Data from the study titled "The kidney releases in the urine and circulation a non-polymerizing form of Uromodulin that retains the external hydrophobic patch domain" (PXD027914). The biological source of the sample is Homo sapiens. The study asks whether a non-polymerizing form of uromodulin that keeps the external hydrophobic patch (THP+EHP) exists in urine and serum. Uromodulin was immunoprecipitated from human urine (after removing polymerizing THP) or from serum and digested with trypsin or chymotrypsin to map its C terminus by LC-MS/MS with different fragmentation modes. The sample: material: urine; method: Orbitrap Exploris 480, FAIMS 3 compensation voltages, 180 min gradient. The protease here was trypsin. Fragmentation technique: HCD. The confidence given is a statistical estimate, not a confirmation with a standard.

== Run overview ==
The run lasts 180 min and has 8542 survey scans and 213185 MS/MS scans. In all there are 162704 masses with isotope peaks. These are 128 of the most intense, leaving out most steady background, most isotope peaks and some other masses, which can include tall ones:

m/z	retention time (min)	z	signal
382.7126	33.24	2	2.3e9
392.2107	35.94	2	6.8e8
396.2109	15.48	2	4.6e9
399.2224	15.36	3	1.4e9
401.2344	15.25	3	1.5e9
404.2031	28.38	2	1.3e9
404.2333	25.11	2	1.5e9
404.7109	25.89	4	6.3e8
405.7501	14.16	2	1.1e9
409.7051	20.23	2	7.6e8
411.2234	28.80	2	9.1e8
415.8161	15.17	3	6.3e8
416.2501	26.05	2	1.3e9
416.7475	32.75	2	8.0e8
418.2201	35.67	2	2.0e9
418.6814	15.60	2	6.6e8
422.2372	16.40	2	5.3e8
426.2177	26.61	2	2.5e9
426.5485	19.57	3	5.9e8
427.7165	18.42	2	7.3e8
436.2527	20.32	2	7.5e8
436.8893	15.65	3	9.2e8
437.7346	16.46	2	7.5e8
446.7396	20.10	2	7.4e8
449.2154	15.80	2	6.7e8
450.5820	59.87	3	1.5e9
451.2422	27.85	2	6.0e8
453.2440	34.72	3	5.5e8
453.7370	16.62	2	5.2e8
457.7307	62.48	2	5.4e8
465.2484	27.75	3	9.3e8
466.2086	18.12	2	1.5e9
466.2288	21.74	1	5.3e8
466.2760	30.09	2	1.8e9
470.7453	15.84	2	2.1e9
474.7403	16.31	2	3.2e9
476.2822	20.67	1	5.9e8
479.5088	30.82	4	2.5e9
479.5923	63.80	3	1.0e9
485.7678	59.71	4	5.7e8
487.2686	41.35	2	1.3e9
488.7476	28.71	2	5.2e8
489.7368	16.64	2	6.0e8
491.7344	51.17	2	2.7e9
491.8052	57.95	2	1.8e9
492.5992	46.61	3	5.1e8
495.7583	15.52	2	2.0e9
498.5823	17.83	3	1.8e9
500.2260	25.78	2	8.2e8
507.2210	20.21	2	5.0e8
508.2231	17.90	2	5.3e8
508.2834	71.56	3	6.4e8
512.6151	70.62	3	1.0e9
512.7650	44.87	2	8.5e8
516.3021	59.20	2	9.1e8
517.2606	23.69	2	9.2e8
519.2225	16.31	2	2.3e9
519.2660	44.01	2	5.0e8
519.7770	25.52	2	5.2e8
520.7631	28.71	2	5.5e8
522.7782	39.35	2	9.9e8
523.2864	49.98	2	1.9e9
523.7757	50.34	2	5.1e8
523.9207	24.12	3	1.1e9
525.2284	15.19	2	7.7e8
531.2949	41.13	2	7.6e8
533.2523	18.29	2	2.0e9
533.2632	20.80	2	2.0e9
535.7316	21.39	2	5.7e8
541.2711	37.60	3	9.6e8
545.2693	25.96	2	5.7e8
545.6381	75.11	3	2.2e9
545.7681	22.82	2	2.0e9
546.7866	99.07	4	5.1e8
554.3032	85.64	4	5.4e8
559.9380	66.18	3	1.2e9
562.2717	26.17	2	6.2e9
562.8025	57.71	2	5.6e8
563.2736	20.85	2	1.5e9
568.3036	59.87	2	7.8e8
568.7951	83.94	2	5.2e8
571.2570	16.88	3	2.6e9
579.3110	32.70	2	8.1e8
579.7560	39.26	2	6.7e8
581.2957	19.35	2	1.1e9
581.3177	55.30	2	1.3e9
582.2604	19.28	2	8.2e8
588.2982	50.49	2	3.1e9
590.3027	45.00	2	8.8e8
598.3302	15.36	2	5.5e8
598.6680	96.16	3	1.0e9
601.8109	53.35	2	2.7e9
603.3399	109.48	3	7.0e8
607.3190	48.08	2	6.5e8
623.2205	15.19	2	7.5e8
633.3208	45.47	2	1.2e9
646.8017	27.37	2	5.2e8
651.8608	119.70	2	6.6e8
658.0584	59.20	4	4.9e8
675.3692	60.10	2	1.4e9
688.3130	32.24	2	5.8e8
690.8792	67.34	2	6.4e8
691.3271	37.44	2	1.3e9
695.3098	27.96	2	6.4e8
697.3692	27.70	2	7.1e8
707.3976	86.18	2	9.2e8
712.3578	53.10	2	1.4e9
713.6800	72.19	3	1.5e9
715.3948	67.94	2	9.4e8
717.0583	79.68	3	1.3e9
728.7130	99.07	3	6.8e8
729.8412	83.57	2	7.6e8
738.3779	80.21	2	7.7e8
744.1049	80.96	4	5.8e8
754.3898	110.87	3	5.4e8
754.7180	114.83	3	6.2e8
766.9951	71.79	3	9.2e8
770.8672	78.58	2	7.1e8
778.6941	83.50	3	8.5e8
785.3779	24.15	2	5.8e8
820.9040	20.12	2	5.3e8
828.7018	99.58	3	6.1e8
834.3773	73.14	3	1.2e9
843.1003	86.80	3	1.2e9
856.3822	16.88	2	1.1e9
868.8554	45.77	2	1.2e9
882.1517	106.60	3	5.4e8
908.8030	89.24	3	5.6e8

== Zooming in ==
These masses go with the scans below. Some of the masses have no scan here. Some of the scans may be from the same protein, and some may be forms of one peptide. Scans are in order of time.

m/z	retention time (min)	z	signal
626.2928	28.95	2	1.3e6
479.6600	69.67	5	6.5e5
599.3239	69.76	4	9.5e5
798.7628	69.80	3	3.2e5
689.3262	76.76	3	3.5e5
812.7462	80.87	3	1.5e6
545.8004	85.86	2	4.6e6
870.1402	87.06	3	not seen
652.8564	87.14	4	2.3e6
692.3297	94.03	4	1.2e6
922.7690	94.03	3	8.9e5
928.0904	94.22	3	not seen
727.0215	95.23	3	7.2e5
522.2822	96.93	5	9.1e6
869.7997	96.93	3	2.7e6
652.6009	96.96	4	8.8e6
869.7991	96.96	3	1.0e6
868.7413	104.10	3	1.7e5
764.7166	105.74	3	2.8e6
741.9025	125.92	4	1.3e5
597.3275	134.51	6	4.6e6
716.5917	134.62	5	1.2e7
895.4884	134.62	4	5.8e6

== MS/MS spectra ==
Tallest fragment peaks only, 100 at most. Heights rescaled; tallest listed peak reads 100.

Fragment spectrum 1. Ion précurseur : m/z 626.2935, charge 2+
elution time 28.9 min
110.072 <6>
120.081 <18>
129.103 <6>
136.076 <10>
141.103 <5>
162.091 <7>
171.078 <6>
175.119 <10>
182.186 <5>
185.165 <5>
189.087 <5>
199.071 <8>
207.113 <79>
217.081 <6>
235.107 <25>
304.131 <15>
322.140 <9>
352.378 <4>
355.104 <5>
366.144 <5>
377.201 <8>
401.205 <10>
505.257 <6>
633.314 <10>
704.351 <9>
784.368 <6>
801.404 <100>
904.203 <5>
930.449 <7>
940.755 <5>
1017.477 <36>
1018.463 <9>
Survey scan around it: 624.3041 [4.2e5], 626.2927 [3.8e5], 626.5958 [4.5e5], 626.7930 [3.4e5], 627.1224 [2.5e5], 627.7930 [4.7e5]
Explained peaks:
175.12 → y_1 +R
377.20 → y_3 +AM
505.26 → y_4 +Q
633.31 → y_5 +Q
704.35 → y_6 +A
801.40 → y_7 +P
401.21 → y_7++
930.45 → y_8 +E
1017.48 → y_9 +S
235.11 → b_2 +SF
322.14 → b_3 +S
304.13 → b_3-H2O
207.11 → a_2
189.09 → int(SE-CO)
199.07 → int(SE-H2O)
217.08 → int(SE)
120.08 → immonium F
First choice: SFSEPAQQAMR (99%)
Source protein: Lysosomal alpha-glucosidase (GAA, P10253)

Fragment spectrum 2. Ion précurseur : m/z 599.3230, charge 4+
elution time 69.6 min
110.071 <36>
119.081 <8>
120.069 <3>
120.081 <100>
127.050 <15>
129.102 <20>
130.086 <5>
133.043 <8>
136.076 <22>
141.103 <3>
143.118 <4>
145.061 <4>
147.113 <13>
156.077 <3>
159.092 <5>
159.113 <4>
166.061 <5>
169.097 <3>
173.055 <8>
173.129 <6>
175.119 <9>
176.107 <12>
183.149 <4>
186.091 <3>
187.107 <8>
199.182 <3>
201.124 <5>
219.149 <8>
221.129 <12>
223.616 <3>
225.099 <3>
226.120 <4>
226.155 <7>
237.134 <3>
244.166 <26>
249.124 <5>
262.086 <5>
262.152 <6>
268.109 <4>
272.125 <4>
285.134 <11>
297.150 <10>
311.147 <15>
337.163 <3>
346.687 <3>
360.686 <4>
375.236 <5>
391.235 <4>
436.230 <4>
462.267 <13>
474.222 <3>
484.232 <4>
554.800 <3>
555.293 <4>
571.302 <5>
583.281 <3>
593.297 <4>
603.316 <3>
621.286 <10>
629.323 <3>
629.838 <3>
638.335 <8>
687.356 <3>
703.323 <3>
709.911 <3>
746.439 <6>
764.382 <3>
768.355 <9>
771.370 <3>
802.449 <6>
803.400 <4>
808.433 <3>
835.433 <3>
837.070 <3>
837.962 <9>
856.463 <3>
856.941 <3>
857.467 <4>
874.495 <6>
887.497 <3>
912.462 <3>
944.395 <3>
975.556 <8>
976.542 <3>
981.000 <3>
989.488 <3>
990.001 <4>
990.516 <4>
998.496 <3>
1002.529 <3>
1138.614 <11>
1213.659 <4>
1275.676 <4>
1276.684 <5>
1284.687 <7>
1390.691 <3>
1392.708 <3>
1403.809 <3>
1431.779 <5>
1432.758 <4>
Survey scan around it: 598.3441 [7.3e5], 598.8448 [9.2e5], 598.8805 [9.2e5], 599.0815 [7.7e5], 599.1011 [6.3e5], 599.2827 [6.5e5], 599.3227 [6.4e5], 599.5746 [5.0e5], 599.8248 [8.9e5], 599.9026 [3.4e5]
Explained peaks:
147.11 → y_1 +K
244.17 → y_2 +P
391.24 → y_3 +F
802.45 → y_14++
837.96 → y_15++ +A
887.50 → y_16++ +V
285.13 → b_2 +FH
484.23 → b_4 +QA
621.29 → b_5 +H
311.15 → b_5++
360.69 → b_6++ +V
1002.53 → b_18++
129.10 → y_1-H2O
130.09 → y_1-NH3
226.16 → y_2-H2O
703.32 → b_6-NH3
593.30 → a_5
337.16 → int(HQA)
436.23 → int(QAHV)
474.22 → int(HQAH)
110.07 → immonium H
120.08 → immonium F
First choice: FHQAHVAGETVARPLFLEFPK (90%)
Source protein: Lysosomal alpha-glucosidase (GAA, P10253)

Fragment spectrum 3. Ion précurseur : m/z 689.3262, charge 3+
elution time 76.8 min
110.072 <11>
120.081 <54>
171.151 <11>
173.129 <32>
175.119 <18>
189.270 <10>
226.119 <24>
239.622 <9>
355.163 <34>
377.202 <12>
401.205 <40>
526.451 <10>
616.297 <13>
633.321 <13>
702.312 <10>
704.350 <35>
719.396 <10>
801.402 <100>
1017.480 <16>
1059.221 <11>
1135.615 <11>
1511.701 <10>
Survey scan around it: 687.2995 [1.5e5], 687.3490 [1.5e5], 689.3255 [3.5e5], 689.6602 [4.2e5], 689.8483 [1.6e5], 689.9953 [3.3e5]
Relative to scan 1, the neutral mass is about 814.38 Da heavier. Recurring here: scan 1's y_1, y_3, y_5, y_6, y_7, y_7++ and y_9.
Explained peaks:
175.12 → y_1 +R
377.20 → y_3 +AM
633.32 → y_5 +QQ
704.35 → y_6 +A
801.40 → y_7 +P
401.21 → y_7++
1017.48 → y_9 +SE
1511.70 → y_13
616.30 → y_5-NH3
173.13 → a_2
226.12 → int(PQ)
355.16 → int(PQE)
702.31 → int(PQEPYS)
120.08 → immonium F
First choice: SLPQEPYSFSEPAQQAMR (90%)
Source protein: Lysosomal alpha-glucosidase (GAA, P10253)

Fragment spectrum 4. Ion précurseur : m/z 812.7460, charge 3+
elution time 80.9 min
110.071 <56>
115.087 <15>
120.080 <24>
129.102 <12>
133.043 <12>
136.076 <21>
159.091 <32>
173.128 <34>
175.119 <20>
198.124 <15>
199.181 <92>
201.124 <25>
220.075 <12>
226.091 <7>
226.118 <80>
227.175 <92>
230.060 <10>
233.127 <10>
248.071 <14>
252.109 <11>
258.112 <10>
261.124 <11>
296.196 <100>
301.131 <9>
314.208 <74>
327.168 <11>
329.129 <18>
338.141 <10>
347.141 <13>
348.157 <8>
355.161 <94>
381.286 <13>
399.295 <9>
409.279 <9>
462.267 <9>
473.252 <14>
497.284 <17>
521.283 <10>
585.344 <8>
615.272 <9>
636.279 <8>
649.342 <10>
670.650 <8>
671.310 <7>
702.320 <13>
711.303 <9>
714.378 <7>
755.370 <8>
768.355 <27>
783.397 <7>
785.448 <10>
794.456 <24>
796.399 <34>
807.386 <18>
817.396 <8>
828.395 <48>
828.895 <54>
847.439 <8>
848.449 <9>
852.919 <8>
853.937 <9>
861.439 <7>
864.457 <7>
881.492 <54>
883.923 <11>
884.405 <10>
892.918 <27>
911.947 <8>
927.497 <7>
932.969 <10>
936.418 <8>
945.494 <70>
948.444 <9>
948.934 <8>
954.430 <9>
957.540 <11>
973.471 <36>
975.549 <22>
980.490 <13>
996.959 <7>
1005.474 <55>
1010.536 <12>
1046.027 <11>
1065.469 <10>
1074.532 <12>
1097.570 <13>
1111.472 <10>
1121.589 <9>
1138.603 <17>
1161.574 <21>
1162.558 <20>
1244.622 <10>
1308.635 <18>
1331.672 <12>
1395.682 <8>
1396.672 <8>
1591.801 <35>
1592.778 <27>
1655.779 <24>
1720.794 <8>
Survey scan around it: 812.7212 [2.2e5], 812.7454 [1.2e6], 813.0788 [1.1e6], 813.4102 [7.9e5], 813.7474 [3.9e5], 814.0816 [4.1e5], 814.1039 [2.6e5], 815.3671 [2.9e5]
Explained peaks:
521.28 → y_4
649.34 → y_5 +Q
848.45 → y_7 +AQ
945.49 → y_8 +P
473.25 → y_8++
1074.53 → y_9 +E
1161.57 → y_10 +S
1308.64 → y_11 +F
1395.68 → y_12 +S
1655.78 → y_14 +PY
828.40 → y_14++
892.92 → y_15++ +E
1005.47 → y_17++ +PQ
227.18 → b_2 +LL
314.21 → b_3 +S
129.10 → y_1-H2O
585.34 → y_5-CH4SO
881.49 → y_8-CH4SO
1010.54 → y_9-CH4SO
1097.57 → y_10-CH4SO
1331.67 → y_12-CH4SO
796.40 → y_14-CH4SO++
883.92 → y_15-H2O++
884.41 → y_15-NH3++
948.44 → y_16-NH3++
973.47 → y_17-CH4SO++
996.96 → y_17-NH3++
296.20 → b_3-H2O
409.28 → b_4-H2O
199.18 → a_2
347.14 → int(QAM[Oxidation])
348.16 → int(PYS)
355.16 → int(PQE)
711.30 → int(PYSFSE)
120.08 → immonium F
136.08 → immonium Y
828.90 → y_14++ isotope
First choice: LLSLPQEPYSFSEPAQQAM[Oxidation]RK (99%)
Source protein: Lysosomal alpha-glucosidase (GAA, P10253)

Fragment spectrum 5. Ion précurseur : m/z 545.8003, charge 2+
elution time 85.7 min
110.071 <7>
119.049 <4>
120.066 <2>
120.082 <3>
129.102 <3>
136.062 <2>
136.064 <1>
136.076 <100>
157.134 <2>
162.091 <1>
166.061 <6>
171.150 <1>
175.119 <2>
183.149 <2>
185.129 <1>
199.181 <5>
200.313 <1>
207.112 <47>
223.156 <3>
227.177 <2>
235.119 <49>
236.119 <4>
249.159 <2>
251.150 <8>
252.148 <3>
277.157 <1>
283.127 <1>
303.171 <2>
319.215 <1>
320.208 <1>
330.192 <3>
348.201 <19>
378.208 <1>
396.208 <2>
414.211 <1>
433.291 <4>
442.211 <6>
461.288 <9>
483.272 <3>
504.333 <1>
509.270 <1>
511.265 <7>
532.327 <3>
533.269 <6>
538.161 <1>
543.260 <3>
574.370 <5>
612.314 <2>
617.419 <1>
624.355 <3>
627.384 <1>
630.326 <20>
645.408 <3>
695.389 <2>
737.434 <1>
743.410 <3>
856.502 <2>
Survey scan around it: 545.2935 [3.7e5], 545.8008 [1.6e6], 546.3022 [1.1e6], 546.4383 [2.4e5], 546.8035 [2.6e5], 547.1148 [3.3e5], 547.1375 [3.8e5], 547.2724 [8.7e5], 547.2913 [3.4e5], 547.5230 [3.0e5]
Explained peaks:
120.07 → y_1 +T
283.13 → y_2 +Y
396.21 → y_3 +L
533.27 → y_4 +H
630.33 → y_5 +P
743.41 → y_6 +L
856.50 → y_7 +L
695.39 → b_6
348.20 → b_6++
378.21 → y_3-H2O
612.31 → y_5-H2O
207.11 → a_2
157.13 → int(AL-CO)
185.13 → int(AL)
199.18 → int(LL-CO)
223.16 → int(HL-CO)
227.18 → int(LL)
235.12 → int(PH)
249.16 → int(LY-CO)
251.15 → int(HL)
277.16 → int(LY)
414.21 → int(HLY)
461.29 → int(LLPH)
511.27 → int(PHLY)
110.07 → immonium H
136.08 → immonium Y
First choice: YALLPHLYT (99%)
Source protein: Lysosomal alpha-glucosidase (GAA, P10253)

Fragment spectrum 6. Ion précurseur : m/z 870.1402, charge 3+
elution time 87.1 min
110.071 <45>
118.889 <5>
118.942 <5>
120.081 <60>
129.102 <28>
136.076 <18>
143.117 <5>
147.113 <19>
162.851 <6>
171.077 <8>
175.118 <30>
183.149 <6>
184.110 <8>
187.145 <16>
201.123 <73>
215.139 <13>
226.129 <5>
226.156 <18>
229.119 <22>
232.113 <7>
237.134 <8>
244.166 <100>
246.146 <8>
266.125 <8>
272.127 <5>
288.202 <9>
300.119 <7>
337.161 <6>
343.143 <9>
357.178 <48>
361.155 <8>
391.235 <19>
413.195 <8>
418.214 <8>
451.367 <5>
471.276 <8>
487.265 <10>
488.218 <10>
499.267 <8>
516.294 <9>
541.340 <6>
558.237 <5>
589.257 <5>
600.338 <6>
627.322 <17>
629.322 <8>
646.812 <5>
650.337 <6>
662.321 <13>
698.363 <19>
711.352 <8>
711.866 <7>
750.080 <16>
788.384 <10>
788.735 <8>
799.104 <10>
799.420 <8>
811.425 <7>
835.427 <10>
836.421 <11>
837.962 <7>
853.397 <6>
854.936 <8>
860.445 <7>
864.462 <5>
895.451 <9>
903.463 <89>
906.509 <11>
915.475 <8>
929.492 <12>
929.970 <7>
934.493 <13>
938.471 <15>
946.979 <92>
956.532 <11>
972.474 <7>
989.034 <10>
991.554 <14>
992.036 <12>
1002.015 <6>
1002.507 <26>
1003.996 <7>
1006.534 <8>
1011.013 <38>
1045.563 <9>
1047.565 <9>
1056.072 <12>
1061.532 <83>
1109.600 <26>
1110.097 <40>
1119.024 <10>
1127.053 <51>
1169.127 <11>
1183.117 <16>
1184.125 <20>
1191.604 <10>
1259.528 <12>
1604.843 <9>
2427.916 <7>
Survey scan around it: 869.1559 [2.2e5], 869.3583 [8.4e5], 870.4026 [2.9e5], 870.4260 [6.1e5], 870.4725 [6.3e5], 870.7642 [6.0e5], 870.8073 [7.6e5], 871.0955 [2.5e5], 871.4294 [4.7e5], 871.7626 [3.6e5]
Relative to scan 2, the neutral mass is about 214.14 Da heavier. Recurring here: scan 2's y_1, y_2, y_3 and y_15++. Shifted by that mass, divided by the ion's charge: that scan's b_2 to 499.27 (b_4 here), b_4 to 698.36 (b_6 here), b_5 to 835.43 (b_7 here), b_5++ to 418.21 (b_7++ here), b_18++ to 1109.60 (b_20++ here).
Explained peaks:
147.11 → y_1 +K
244.17 → y_2 +P
391.24 → y_3 +F
837.96 → y_15++
991.55 → y_18++ +AHV
215.14 → b_2 +TL
499.27 → b_4 +FH
627.32 → b_5 +Q
698.36 → b_6 +A
835.43 → b_7 +H
418.21 → b_7++
934.49 → b_8 +V
1191.60 → b_11 +AGE
646.81 → b_12++ +T
1109.60 → b_20++
1183.12 → b_21++ +F
129.10 → y_1-H2O
226.16 → y_2-H2O
487.27 → y_8-NH3++
600.34 → y_10-H2O++
187.15 → a_2
471.28 → a_4
864.46 → prec-NH3+++
337.16 → int(HQA)
357.18 → int(VAGE)
413.20 → int(FHQ)
110.07 → immonium H
120.08 → immonium F
1110.10 → b_20++ isotope
First choice: TLFHQAHVAGETVARPLFLEFPK (99%)
Source protein: Lysosomal alpha-glucosidase (GAA, P10253)

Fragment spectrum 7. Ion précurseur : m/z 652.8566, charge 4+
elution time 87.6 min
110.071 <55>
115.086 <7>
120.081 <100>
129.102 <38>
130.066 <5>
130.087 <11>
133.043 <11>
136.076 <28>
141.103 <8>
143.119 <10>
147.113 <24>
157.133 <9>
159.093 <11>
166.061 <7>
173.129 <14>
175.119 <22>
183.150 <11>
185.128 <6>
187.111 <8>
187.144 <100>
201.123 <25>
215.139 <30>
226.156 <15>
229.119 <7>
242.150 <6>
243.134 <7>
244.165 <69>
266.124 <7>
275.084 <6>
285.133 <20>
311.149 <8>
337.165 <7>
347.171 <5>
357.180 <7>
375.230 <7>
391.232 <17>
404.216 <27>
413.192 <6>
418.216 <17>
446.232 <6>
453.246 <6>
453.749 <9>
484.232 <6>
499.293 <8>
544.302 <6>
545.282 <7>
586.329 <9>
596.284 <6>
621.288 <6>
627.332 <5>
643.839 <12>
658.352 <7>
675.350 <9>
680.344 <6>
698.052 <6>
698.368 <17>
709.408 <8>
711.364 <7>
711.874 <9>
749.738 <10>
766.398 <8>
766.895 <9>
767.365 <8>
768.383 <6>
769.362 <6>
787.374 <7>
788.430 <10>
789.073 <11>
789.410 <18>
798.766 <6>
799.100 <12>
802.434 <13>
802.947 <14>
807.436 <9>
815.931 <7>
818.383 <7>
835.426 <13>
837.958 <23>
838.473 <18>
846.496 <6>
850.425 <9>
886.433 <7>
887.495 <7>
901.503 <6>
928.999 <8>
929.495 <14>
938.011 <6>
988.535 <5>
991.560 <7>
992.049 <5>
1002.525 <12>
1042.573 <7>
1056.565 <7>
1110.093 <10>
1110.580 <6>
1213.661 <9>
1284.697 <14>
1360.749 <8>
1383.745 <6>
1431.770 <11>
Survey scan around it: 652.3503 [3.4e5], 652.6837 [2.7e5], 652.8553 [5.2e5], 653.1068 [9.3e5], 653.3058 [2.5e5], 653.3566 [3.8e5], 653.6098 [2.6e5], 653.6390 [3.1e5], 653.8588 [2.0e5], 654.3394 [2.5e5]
The same neutral mass as scan 6, in a different charge state. The peaks in common include scan 6's b_6, b_7, b_7++, y_1, y_2, y_3, y_15++ and y_18++.
Explained peaks:
147.11 → y_1 +K
244.17 → y_2 +P
391.23 → y_3 +F
709.41 → y_12++
802.43 → y_14++ +GE
837.96 → y_15++ +A
887.50 → y_16++ +V
991.56 → y_18++ +AH
749.74 → y_20+++ +HQ
798.77 → y_21+++ +F
215.14 → b_2 +TL
627.33 → b_5 +FHQ
698.37 → b_6 +A
835.43 → b_7 +H
418.22 → b_7++
988.54 → b_18++
789.07 → b_21+++ +LEF
129.10 → y_1-H2O
130.09 → y_1-NH3
226.16 → y_2-H2O
680.34 → b_6-H2O
818.38 → b_7-NH3
187.14 → a_2
173.13 → int(TV-CO)
201.12 → int(TV)
243.13 → int(LE)
266.12 → int(HQ)
285.13 → int(FH)
337.17 → int(HQA)
413.19 → int(FHQ)
484.23 → int(FHQA)
110.07 → immonium H
120.08 → immonium F
789.41 → b_21+++ isotope
799.10 → y_21+++ isotope
First choice: TLFHQAHVAGETVARPLFLEFPK (99%)
Source protein: Lysosomal alpha-glucosidase (GAA, P10253)

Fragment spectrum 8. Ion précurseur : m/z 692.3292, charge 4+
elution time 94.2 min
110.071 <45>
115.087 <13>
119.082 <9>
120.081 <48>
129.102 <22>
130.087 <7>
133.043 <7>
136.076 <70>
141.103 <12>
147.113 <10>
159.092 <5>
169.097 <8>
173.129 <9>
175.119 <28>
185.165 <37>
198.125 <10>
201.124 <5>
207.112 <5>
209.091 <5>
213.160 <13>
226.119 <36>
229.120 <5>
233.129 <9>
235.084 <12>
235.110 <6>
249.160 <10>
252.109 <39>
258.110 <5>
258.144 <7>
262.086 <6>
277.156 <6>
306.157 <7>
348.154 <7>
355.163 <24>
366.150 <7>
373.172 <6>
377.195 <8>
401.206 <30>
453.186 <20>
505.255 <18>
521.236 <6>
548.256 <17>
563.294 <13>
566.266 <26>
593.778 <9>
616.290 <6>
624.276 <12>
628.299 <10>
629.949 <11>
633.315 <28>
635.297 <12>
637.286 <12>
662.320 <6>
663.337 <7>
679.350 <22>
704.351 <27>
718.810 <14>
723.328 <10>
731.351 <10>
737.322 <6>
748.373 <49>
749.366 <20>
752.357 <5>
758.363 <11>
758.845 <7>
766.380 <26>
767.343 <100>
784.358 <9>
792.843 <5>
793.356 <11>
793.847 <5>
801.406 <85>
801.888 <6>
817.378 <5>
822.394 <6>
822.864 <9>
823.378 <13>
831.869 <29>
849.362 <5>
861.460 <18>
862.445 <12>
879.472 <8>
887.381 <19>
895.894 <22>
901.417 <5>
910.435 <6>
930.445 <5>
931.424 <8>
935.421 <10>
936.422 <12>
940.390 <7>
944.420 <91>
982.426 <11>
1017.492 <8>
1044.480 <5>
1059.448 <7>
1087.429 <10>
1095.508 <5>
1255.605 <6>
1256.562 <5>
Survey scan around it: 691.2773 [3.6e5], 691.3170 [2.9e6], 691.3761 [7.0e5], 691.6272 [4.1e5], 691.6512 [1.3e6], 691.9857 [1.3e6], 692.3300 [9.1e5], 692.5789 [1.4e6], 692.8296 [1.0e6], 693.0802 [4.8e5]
Against scan 3, this peptide measures about 700.33 Da heavier. Shared peaks include scan 3's y_1, y_3, y_5, y_6, y_7, y_7++ and y_9.
Explained peaks:
175.12 → y_1 +R
306.16 → y_2 +M
377.20 → y_3 +A
505.26 → y_4 +Q
633.32 → y_5 +Q
704.35 → y_6 +A
801.41 → y_7 +P
401.21 → y_7++
930.45 → y_8 +E
1017.49 → y_9 +S
831.87 → y_14++
895.89 → y_15++ +Q
944.42 → y_16++ +P
1044.48 → y_18++ +SL
252.11 → b_2 +NH
366.15 → b_3 +N
453.19 → b_4 +S
566.27 → b_5 +L
679.35 → b_6 +L
766.38 → b_7 +S
879.47 → b_8 +L
1255.61 → b_11 +PQE[Cation:Na]
628.30 → b_11++
758.36 → b_13++ +PY
801.89 → b_14++ +S
616.29 → y_5-NH3
822.86 → y_14-H2O++
887.38 → y_15-NH3++
935.42 → y_16-H2O++
235.08 → b_2-NH3
548.26 → b_5-H2O
662.32 → b_6-NH3
748.37 → b_7-H2O
749.37 → b_7-NH3
861.46 → b_8-H2O
862.45 → b_8-NH3
793.36 → b_14-NH3++
141.10 → int(PA-CO)
169.10 → int(PA)
173.13 → int(SL-CO)
198.13 → int(PQ-CO)
201.12 → int(SL)
226.12 → int(PQ)
348.15 → int(PYS)
110.07 → immonium H
120.08 → immonium F
136.08 → immonium Y
First choice: NHNSLLSLPQEPYSFSEPAQQAMR with a sodium ion in place of a proton (+21.982 Da) (unlocalised) (90%)
Source protein: Lysosomal alpha-glucosidase (GAA, P10253)

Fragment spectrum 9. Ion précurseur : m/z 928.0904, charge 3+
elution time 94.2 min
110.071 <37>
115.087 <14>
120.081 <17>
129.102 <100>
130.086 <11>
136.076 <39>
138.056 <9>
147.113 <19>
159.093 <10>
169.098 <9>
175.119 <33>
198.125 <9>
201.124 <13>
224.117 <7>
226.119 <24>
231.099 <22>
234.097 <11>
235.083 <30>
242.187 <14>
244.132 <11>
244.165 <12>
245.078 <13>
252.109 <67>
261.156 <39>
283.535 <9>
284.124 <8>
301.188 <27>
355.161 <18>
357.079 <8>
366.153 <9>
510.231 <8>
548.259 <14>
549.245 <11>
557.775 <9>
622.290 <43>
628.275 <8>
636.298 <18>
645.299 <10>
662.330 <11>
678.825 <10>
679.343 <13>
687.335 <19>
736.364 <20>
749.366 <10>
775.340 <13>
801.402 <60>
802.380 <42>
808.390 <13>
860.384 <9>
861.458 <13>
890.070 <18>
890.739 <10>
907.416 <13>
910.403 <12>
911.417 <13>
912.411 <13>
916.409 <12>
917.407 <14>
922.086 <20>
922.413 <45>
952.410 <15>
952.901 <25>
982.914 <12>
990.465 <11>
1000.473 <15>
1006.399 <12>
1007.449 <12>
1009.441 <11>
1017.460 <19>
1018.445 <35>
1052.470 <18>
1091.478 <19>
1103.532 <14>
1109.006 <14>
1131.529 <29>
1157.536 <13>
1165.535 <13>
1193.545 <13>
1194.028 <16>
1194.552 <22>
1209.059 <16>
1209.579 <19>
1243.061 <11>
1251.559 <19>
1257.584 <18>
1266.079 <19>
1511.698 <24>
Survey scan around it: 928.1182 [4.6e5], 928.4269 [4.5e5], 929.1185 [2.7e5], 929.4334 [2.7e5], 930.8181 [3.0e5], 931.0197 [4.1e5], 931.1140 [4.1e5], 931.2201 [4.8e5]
Explained peaks:
175.12 → y_1 +R
801.40 → y_7
1017.46 → y_9 +SE
1251.56 → y_11 +SF
1511.70 → y_13 +PY
952.41 → y_16++ +PQE[Cation:Ca]
1052.47 → y_18++ +SL
1109.01 → y_19++ +L
1165.54 → y_20++ +L
1209.06 → y_21++ +S
1266.08 → y_22++ +N
890.07 → y_23+++ +H
252.11 → b_2 +NH
366.15 → b_3 +N
679.34 → b_6 +SLL
636.30 → b_11++
687.34 → y_6-NH3
1257.58 → y_22-NH3++
234.10 → b_2-H2O
235.08 → b_2-NH3
548.26 → b_5-H2O
549.25 → b_5-NH3
662.33 → b_6-NH3
749.37 → b_7-NH3
861.46 → b_8-H2O
982.91 → b_17-NH3++
1194.55 → b_21-H2O++
224.12 → a_2
922.09 → prec-H2O+++
922.41 → prec-NH3+++
169.10 → int(PA)
198.13 → int(PQ-CO)
201.12 → int(SL)
226.12 → int(PQ)
110.07 → immonium H
120.08 → immonium F
136.08 → immonium Y
First choice: NHNSLLSLPQEPYSFSEPAQQAMR with a calcium ion in place of two protons (+37.947 Da) (unlocalised) (40%) / something else (60%)
Source protein: Lysosomal alpha-glucosidase (GAA, P10253), if the peptide is right

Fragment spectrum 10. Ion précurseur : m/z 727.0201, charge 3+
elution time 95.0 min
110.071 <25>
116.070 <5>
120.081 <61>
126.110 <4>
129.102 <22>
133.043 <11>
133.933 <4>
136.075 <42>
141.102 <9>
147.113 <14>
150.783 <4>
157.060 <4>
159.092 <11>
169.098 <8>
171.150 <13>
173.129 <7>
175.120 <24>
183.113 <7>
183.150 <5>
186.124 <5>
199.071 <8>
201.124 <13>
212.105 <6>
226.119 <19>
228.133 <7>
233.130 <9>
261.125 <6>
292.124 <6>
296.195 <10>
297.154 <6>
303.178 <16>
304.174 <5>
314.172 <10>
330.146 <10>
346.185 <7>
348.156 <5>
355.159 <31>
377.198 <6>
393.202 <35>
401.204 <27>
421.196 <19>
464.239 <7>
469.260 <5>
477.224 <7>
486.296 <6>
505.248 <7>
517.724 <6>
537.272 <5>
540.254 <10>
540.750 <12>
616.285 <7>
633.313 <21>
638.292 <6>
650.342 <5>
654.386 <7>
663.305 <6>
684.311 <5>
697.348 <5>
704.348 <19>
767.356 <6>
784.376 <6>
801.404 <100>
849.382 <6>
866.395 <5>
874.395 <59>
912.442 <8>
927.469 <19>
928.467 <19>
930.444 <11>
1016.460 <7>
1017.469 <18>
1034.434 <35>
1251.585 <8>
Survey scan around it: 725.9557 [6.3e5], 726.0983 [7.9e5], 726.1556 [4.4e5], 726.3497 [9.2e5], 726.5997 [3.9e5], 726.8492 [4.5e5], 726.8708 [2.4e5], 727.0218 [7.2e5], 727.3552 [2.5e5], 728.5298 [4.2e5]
Compared with scan 3, this peptide measures about 113.08 Da heavier. The peaks in common include that scan's y_1, y_3, y_5, y_6, y_7, y_7++ and y_9.
Explained peaks:
175.12 → y_1 +R
377.20 → y_3 +AM
505.25 → y_4 +Q
633.31 → y_5 +Q
704.35 → y_6 +A
801.40 → y_7 +P
401.20 → y_7++
930.44 → y_8 +E
1017.47 → y_9 +S
1251.59 → y_11 +SF
201.12 → b_2 +LS
928.47 → b_8
616.29 → y_5-NH3
784.38 → y_7-NH3
912.44 → y_8-H2O
183.11 → b_2-H2O
296.20 → b_3-H2O
650.34 → b_6-H2O
173.13 → a_2
141.10 → int(PA-CO)
169.10 → int(PA)
226.12 → int(PQ)
233.13 → int(PY-CO)
261.13 → int(PY)
297.15 → int(PAQ)
330.15 → int(PYS-H2O)
348.16 → int(PYS)
355.16 → int(PQE)
120.08 → immonium F
136.08 → immonium Y
First choice: LSLPQEPYSFSEPAQQAMR (99%)
Source protein: Lysosomal alpha-glucosidase (GAA, P10253)

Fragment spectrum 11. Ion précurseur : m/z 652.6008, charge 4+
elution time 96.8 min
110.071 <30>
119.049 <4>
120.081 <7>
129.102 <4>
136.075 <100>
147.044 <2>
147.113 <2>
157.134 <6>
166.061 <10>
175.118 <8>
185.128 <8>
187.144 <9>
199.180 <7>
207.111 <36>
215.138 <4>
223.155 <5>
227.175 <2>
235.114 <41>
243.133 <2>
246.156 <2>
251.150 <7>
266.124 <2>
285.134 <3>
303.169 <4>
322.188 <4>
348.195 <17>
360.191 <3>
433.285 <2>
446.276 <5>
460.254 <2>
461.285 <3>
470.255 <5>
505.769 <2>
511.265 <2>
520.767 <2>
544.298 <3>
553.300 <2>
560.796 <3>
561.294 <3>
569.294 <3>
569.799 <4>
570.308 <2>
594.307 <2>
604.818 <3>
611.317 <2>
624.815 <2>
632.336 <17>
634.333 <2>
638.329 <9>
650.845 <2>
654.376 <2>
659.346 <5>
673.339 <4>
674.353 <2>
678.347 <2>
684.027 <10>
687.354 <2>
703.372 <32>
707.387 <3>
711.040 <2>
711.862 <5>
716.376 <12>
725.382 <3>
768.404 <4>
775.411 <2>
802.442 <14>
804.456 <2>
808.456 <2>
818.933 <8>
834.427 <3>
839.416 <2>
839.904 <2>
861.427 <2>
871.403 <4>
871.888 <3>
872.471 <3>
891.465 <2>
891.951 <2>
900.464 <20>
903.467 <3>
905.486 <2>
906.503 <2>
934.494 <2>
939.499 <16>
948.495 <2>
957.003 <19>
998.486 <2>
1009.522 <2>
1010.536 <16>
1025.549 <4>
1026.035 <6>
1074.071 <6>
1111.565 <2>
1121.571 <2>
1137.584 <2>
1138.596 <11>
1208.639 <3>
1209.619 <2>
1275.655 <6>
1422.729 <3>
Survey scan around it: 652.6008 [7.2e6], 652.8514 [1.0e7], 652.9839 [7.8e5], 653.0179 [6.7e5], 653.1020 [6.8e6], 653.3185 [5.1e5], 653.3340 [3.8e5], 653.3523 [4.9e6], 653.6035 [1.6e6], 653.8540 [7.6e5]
Explained peaks:
175.12 → y_1 +R
246.16 → y_2 +A
446.28 → y_4 +TV
632.34 → y_6 +GE
703.37 → y_7 +A
802.44 → y_8 +V
939.50 → y_9 +H
470.26 → y_9++
1010.54 → y_10 +A
505.77 → y_10++
1138.60 → y_11 +Q
569.80 → y_11++
1275.66 → y_12 +H
638.33 → y_12++
1422.73 → y_13 +F
711.86 → y_13++
768.40 → y_14++ +L
818.93 → y_15++ +T
900.46 → y_16++ +Y
957.00 → y_17++ +L
1025.55 → y_18++ +H
684.03 → y_18+++
1074.07 → y_19++ +P
716.38 → y_19+++
348.20 → b_3 +YAL
461.29 → b_4 +L
808.46 → b_7 +PHL
903.47 → b_15++
659.35 → b_17+++ +VA
1121.57 → y_11-NH3
560.80 → y_11-H2O++
561.29 → y_11-NH3++
891.47 → y_16-H2O++
891.95 → y_16-NH3++
948.50 → y_17-NH3++
1208.64 → b_22-NH3++
207.11 → a_2
157.13 → int(AL-CO)
185.13 → int(AL)
187.14 → int(TL-CO)
199.18 → int(LL-CO)
215.14 → int(TL)
223.16 → int(HL-CO)
227.18 → int(LL)
251.15 → int(HL)
266.12 → int(HQ)
285.13 → int(FH)
511.27 → int(PHLY)
110.07 → immonium H
120.08 → immonium F
136.08 → immonium Y
First choice: YALLPHLYTLFHQAHVAGETVAR (99%)
Source protein: Lysosomal alpha-glucosidase (GAA, P10253)

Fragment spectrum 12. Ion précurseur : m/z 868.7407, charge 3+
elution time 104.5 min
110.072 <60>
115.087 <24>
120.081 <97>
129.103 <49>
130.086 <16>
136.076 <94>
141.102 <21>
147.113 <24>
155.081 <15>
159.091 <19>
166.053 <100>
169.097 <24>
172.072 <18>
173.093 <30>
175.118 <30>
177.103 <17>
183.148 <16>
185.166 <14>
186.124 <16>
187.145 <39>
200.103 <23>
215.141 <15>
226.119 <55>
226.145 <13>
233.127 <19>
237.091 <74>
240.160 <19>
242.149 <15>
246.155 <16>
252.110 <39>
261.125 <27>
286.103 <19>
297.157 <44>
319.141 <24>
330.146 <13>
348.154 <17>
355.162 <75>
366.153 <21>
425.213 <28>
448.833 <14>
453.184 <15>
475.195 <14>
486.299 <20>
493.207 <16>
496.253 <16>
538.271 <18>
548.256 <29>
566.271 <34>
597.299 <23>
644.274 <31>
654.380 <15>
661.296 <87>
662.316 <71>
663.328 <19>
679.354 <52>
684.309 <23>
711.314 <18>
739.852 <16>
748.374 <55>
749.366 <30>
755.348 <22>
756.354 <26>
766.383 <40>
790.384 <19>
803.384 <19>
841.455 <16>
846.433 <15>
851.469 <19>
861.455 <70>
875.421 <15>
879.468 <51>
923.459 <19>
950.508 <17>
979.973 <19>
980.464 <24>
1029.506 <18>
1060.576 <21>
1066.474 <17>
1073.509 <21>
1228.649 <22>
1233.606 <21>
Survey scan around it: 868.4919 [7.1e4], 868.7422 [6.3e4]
Against scan 8, the neutral mass is about 162.09 Da lighter. The peaks in common include scan 8's b_2, b_3, b_4, b_5, b_6, b_7 and b_8.
Explained peaks:
166.05 → y_1 +M[Oxidation]
237.09 → y_2 +A
493.21 → y_4 +QQ
661.30 → y_6 +PA
252.11 → b_2 +NH
366.15 → b_3 +N
453.18 → b_4 +S
566.27 → b_5 +L
679.35 → b_6 +L
766.38 → b_7 +S
879.47 → b_8 +L
1233.61 → b_11 +PQE
173.09 → y_2-CH4SO
475.20 → y_4-H2O
597.30 → y_6-CH4SO
644.27 → y_6-NH3
548.26 → b_5-H2O
662.32 → b_6-NH3
748.37 → b_7-H2O
749.37 → b_7-NH3
861.46 → b_8-H2O
538.27 → a_5
851.47 → a_8
141.10 → int(PA-CO)
169.10 → int(PA)
200.10 → int(AQ)
226.12 → int(PQ)
233.13 → int(PY-CO)
261.13 → int(PY)
297.16 → int(PAQ)
330.15 → int(PYS-H2O)
348.15 → int(PYS)
355.16 → int(PQE)
425.21 → int(PAQQ)
496.25 → int(PAQQA)
110.07 → immonium H
120.08 → immonium F
136.08 → immonium Y
First choice: NHNSLLSLPQEPYSFSEPAQQAM[Oxidation] (99%)
Source protein: Lysosomal alpha-glucosidase (GAA, P10253)

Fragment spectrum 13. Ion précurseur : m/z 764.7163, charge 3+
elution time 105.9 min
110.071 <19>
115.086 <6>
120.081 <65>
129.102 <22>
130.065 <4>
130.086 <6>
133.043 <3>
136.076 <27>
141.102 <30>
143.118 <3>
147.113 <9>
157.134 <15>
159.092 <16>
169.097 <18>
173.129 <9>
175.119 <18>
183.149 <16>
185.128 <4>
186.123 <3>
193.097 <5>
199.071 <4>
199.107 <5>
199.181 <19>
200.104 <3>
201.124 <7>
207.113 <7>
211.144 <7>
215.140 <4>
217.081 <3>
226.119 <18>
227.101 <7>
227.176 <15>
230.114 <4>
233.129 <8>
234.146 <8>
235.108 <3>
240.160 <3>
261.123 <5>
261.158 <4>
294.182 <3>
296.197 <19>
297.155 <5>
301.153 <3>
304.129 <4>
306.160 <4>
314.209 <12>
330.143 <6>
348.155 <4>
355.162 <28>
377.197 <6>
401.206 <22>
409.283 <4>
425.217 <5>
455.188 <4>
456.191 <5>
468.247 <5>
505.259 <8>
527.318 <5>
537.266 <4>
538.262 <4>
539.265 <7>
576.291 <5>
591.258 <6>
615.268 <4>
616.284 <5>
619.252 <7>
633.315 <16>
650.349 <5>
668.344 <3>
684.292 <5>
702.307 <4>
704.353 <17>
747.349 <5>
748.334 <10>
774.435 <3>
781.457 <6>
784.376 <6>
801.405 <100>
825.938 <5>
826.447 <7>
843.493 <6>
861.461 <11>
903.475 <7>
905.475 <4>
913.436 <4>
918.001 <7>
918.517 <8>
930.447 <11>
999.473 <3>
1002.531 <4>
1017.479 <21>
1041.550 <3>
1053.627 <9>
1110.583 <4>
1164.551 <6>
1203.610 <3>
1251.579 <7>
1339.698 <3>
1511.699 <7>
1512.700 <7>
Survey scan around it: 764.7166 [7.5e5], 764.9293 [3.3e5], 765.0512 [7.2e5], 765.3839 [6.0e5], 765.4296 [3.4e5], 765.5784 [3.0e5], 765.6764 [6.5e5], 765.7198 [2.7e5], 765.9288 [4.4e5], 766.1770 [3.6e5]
Against scan 10, this peptide measures about 113.09 Da heavier. The peaks in common include scan 10's y_4, y_5, y_6, y_7, y_7++, y_8, y_9 and y_11. Moved by the same mass: scan 10's b_2 to 314.21 (b_3 here).
Explained peaks:
175.12 → y_1 +R
306.16 → y_2 +M
377.20 → y_3 +A
505.26 → y_4 +Q
633.32 → y_5 +Q
704.35 → y_6 +A
801.41 → y_7 +P
401.21 → y_7++
930.45 → y_8 +E
1017.48 → y_9 +S
1164.55 → y_10 +F
1251.58 → y_11 +S
1511.70 → y_13 +PY
227.18 → b_2 +LL
314.21 → b_3 +S
616.28 → y_5-NH3
784.38 → y_7-NH3
999.47 → y_9-H2O
747.35 → y_13-H2O++
296.20 → b_3-H2O
409.28 → b_4-H2O
1110.58 → b_10-H2O
199.18 → a_2
141.10 → int(PA-CO)
169.10 → int(PA)
173.13 → int(LS-CO)
183.15 → int(LP-CO)
199.07 → int(SE-H2O)
199.11 → int(EP-CO)
200.10 → int(AQ)
201.12 → int(LS)
207.11 → int(SF-CO)
211.14 → int(LP)
217.08 → int(SE)
226.12 → int(PQ)
227.10 → int(EP)
233.13 → int(PY-CO)
235.11 → int(SF)
261.12 → int(PY)
297.16 → int(PAQ)
330.14 → int(PYS-H2O)
348.16 → int(PYS)
355.16 → int(PQE)
425.22 → int(PAQQ)
468.25 → int(LPQE)
702.31 → int(PQEPYS)
120.08 → immonium F
136.08 → immonium Y
1512.70 → y_13 isotope
First choice: LLSLPQEPYSFSEPAQQAMR (99%)
Source protein: Lysosomal alpha-glucosidase (GAA, P10253)

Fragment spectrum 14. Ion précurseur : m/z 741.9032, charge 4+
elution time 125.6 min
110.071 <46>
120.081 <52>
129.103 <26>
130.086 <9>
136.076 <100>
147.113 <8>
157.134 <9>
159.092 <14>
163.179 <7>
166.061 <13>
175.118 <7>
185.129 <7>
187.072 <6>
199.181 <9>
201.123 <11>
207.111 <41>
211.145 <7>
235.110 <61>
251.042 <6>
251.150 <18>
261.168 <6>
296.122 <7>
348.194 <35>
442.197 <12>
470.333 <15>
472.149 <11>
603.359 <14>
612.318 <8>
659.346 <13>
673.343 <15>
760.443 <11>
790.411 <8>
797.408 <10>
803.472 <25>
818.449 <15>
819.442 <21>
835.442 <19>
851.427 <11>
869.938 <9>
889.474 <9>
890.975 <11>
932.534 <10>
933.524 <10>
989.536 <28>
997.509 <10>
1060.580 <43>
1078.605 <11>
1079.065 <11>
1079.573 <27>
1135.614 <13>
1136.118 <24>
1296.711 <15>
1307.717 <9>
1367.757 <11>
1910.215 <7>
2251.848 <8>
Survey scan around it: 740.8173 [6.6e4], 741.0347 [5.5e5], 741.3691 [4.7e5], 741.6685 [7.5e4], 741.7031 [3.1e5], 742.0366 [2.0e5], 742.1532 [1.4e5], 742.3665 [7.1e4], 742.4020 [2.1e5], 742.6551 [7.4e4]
Against scan 11, the neutral mass is about 357.21 Da heavier. The peaks in common include scan 11's b_3 and b_17+++. Moved by the same mass: scan 11's y_2 to 603.36 (y_5 here), y_4 to 803.47 (y_7 here), y_6 to 989.54 (y_9 here), y_7 to 1060.58 (y_10 here), y_9 to 1296.71 (y_12 here).
Explained peaks:
603.36 → y_5
803.47 → y_7 +TV
932.53 → y_8 +E
989.54 → y_9 +G
1060.58 → y_10 +A
1296.71 → y_12 +HV
1367.76 → y_13 +A
1079.07 → y_19++
1135.61 → y_20++ +L
835.44 → y_22+++ +PH
235.11 → b_2 +YA
348.19 → b_3 +L
659.35 → b_17+++
790.41 → b_13-H2O++
207.11 → a_2
157.13 → int(AL-CO)
185.13 → int(AL)
187.07 → int(GE)
201.12 → int(TV)
211.15 → int(LP)
251.15 → int(HL)
612.32 → int(PHLYT)
110.07 → immonium H
120.08 → immonium F
136.08 → immonium Y
1136.12 → y_20++ isotope
First choice: YALLPHLYTLFHQAHVAGETVARPLF (90%)
Source protein: Lysosomal alpha-glucosidase (GAA, P10253)

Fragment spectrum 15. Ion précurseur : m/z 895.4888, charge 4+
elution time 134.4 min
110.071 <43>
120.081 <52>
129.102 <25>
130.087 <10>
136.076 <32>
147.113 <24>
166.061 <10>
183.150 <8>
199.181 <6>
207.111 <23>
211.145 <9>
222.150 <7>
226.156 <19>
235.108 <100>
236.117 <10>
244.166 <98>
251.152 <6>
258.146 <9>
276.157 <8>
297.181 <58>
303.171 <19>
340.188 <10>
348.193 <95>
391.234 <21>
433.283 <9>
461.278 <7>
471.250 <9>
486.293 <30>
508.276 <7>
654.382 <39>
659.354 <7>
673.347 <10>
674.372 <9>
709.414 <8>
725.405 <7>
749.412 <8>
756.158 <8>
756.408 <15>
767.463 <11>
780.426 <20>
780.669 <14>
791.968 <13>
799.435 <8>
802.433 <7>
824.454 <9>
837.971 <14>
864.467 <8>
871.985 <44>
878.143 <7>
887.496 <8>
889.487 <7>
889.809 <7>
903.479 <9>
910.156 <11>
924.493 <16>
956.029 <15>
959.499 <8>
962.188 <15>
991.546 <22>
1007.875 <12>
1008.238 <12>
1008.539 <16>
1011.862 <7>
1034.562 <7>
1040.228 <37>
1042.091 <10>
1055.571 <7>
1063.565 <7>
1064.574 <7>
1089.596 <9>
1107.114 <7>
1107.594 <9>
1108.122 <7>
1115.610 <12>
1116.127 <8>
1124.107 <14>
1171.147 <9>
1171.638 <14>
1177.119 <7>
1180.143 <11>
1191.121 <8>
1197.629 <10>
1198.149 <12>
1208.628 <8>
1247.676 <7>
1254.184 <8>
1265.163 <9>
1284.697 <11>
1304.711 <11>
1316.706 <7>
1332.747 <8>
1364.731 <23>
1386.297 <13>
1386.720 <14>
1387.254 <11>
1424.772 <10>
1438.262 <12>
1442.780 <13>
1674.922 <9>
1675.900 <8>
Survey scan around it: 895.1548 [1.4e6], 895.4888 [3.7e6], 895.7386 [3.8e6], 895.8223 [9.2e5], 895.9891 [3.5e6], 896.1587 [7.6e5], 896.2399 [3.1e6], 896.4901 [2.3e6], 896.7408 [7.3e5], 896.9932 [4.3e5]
Relative to scan 14, the neutral mass is about 614.34 Da heavier. The peaks in common include scan 14's b_2, b_3 and b_17+++. Shifted by that mass, divided by the ion's charge: that scan's y_10 to 1674.92 (y_15 here), y_20++ to 1442.78 (y_25++ here), y_22+++ to 1040.23 (y_27+++ here).
Explained peaks:
147.11 → y_1 +K
244.17 → y_2 +P
391.23 → y_3 +F
780.43 → y_6 +FLE
709.41 → y_12++
1674.92 → y_15 +AGE
837.97 → y_15++
887.50 → y_16++ +V
956.03 → y_17++ +H
991.55 → y_18++ +A
1055.57 → y_19++ +Q
1124.11 → y_20++ +H
1197.63 → y_21++ +F
1254.18 → y_22++ +L
1304.71 → y_23++ +T
924.49 → y_24+++ +Y
1442.78 → y_25++ +L
962.19 → y_25+++
1007.88 → y_26+++ +H
1040.23 → y_27+++ +P
1115.61 → y_29+++ +LL
235.11 → b_2 +YA
348.19 → b_3 +L
461.28 → b_4 +L
1332.75 → b_11
799.44 → b_13++ +HQ
903.48 → b_15++ +AH
659.35 → b_17+++ +VA
1063.57 → b_28+++
129.10 → y_1-H2O
130.09 → y_1-NH3
226.16 → y_2-H2O
1008.54 → b_18-NH3++
1208.63 → b_22-NH3++
207.11 → a_2
433.28 → a_4
183.15 → int(LP-CO)
211.15 → int(LP)
251.15 → int(HL)
110.07 → immonium H
120.08 → immonium F
136.08 → immonium Y
First choice: YALLPHLYTLFHQAHVAGETVARPLFLEFPK (99%)
Source protein: Lysosomal alpha-glucosidase (GAA, P10253)

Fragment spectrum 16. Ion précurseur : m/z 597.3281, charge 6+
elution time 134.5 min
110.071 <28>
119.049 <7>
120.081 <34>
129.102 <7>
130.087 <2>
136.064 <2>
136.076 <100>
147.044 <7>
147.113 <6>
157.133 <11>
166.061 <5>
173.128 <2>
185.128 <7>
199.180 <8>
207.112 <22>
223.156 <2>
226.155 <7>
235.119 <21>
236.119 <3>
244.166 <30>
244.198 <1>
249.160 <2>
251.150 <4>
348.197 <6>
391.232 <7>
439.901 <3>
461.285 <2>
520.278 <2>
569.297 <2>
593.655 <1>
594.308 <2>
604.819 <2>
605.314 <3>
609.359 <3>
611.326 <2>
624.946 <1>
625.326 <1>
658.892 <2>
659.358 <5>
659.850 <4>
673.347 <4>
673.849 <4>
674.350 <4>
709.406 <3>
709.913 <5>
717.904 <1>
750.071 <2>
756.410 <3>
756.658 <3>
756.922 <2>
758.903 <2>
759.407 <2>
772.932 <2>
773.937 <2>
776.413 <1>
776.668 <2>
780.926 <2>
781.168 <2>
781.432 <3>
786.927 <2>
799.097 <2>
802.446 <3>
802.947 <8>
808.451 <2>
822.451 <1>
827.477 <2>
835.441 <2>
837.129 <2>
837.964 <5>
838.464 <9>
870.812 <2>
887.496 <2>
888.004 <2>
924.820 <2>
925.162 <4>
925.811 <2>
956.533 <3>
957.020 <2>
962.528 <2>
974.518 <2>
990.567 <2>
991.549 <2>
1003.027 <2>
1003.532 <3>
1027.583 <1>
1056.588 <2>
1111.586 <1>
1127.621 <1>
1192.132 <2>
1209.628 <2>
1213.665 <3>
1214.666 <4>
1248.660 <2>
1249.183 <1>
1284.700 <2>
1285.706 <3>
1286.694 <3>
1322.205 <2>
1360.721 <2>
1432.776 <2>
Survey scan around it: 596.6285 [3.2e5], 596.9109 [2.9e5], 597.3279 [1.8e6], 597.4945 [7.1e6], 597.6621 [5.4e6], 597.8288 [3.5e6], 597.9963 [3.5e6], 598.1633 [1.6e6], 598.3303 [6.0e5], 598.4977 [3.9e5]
The same neutral mass as scan 15, in a different charge state and at about the same time. Shared peaks include scan 15's b_17+++, y_1, y_2, y_3, y_12++, y_15++, y_16++ and y_18++.
Explained peaks:
147.11 → y_1 +K
244.17 → y_2 +P
391.23 → y_3 +F
520.28 → y_4 +E
990.57 → y_8
609.36 → y_10++ +AR
658.89 → y_11++ +V
709.41 → y_12++ +T
773.94 → y_13++ +E
802.45 → y_14++ +G
837.96 → y_15++ +A
887.50 → y_16++ +V
991.55 → y_18++ +AH
348.20 → b_3 +YAL
659.36 → b_17+++
129.10 → y_1-H2O
130.09 → y_1-NH3
226.16 → y_2-H2O
207.11 → a_2
157.13 → int(AL-CO)
185.13 → int(AL)
223.16 → int(HL-CO)
235.12 → int(PH)
251.15 → int(HL)
461.29 → int(LLPH)
110.07 → immonium H
120.08 → immonium F
136.08 → immonium Y
709.91 → y_12++ isotope
838.46 → y_15++ isotope
888.00 → y_16++ isotope
First choice: YALLPHLYTLFHQAHVAGETVARPLFLEFPK (99%)
Source protein: Lysosomal alpha-glucosidase (GAA, P10253)

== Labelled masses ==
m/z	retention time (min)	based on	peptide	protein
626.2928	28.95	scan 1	SFSEPAQQAMR	GAA
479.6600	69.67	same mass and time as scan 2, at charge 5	FHQAHVAGETVARPLFLEFPK	GAA
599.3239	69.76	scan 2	FHQAHVAGETVARPLFLEFPK	GAA
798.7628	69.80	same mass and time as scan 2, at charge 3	FHQAHVAGETVARPLFLEFPK	GAA
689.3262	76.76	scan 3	SLPQEPYSFSEPAQQAMR	GAA
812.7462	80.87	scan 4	LLSLPQEPYSFSEPAQQAM[Oxidation]RK	GAA
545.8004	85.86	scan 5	YALLPHLYT	GAA
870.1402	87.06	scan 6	TLFHQAHVAGETVARPLFLEFPK	GAA
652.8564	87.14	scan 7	TLFHQAHVAGETVARPLFLEFPK	GAA
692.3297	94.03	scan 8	NHNSLLSLPQEPYSFSEPAQQAMR with a sodium ion in place of a proton (+21.982 Da) (unlocalised)	GAA
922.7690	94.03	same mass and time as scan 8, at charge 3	NHNSLLSLPQEPYSFSEPAQQAMR, carrying a sodium ion in place of a proton (+21.982 Da) at an undetermined site	GAA
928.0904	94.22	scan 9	NHNSLLSLPQEPYSFSEPAQQAMR with a calcium ion in place of two protons (+37.947 Da); the site is not settled (only a guess)	GAA, if the peptide is right
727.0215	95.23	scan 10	LSLPQEPYSFSEPAQQAMR	GAA
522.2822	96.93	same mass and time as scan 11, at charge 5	YALLPHLYTLFHQAHVAGETVAR	GAA
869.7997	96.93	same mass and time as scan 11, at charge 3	YALLPHLYTLFHQAHVAGETVAR	GAA
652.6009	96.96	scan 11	YALLPHLYTLFHQAHVAGETVAR	GAA
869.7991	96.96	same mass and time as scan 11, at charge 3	YALLPHLYTLFHQAHVAGETVAR	GAA
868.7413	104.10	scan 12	NHNSLLSLPQEPYSFSEPAQQAM[Oxidation]	GAA
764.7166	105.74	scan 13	LLSLPQEPYSFSEPAQQAMR	GAA
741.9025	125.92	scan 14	YALLPHLYTLFHQAHVAGETVARPLF	GAA
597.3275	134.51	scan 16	YALLPHLYTLFHQAHVAGETVARPLFLEFPK	GAA
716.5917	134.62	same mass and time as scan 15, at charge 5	YALLPHLYTLFHQAHVAGETVARPLFLEFPK	GAA
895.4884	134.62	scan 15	YALLPHLYTLFHQAHVAGETVARPLFLEFPK	GAA

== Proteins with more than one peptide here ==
- Scans 1, 2, 3, 4, 5, 6, 7, 8, 10, 11, 12, 13, 14, 15 and 16: 13 peptides of Lysosomal alpha-glucosidase (GAA, P10253). These scans cover residues 673-697 and 703-733 of its 952 residues. Scan 9 may belong here too.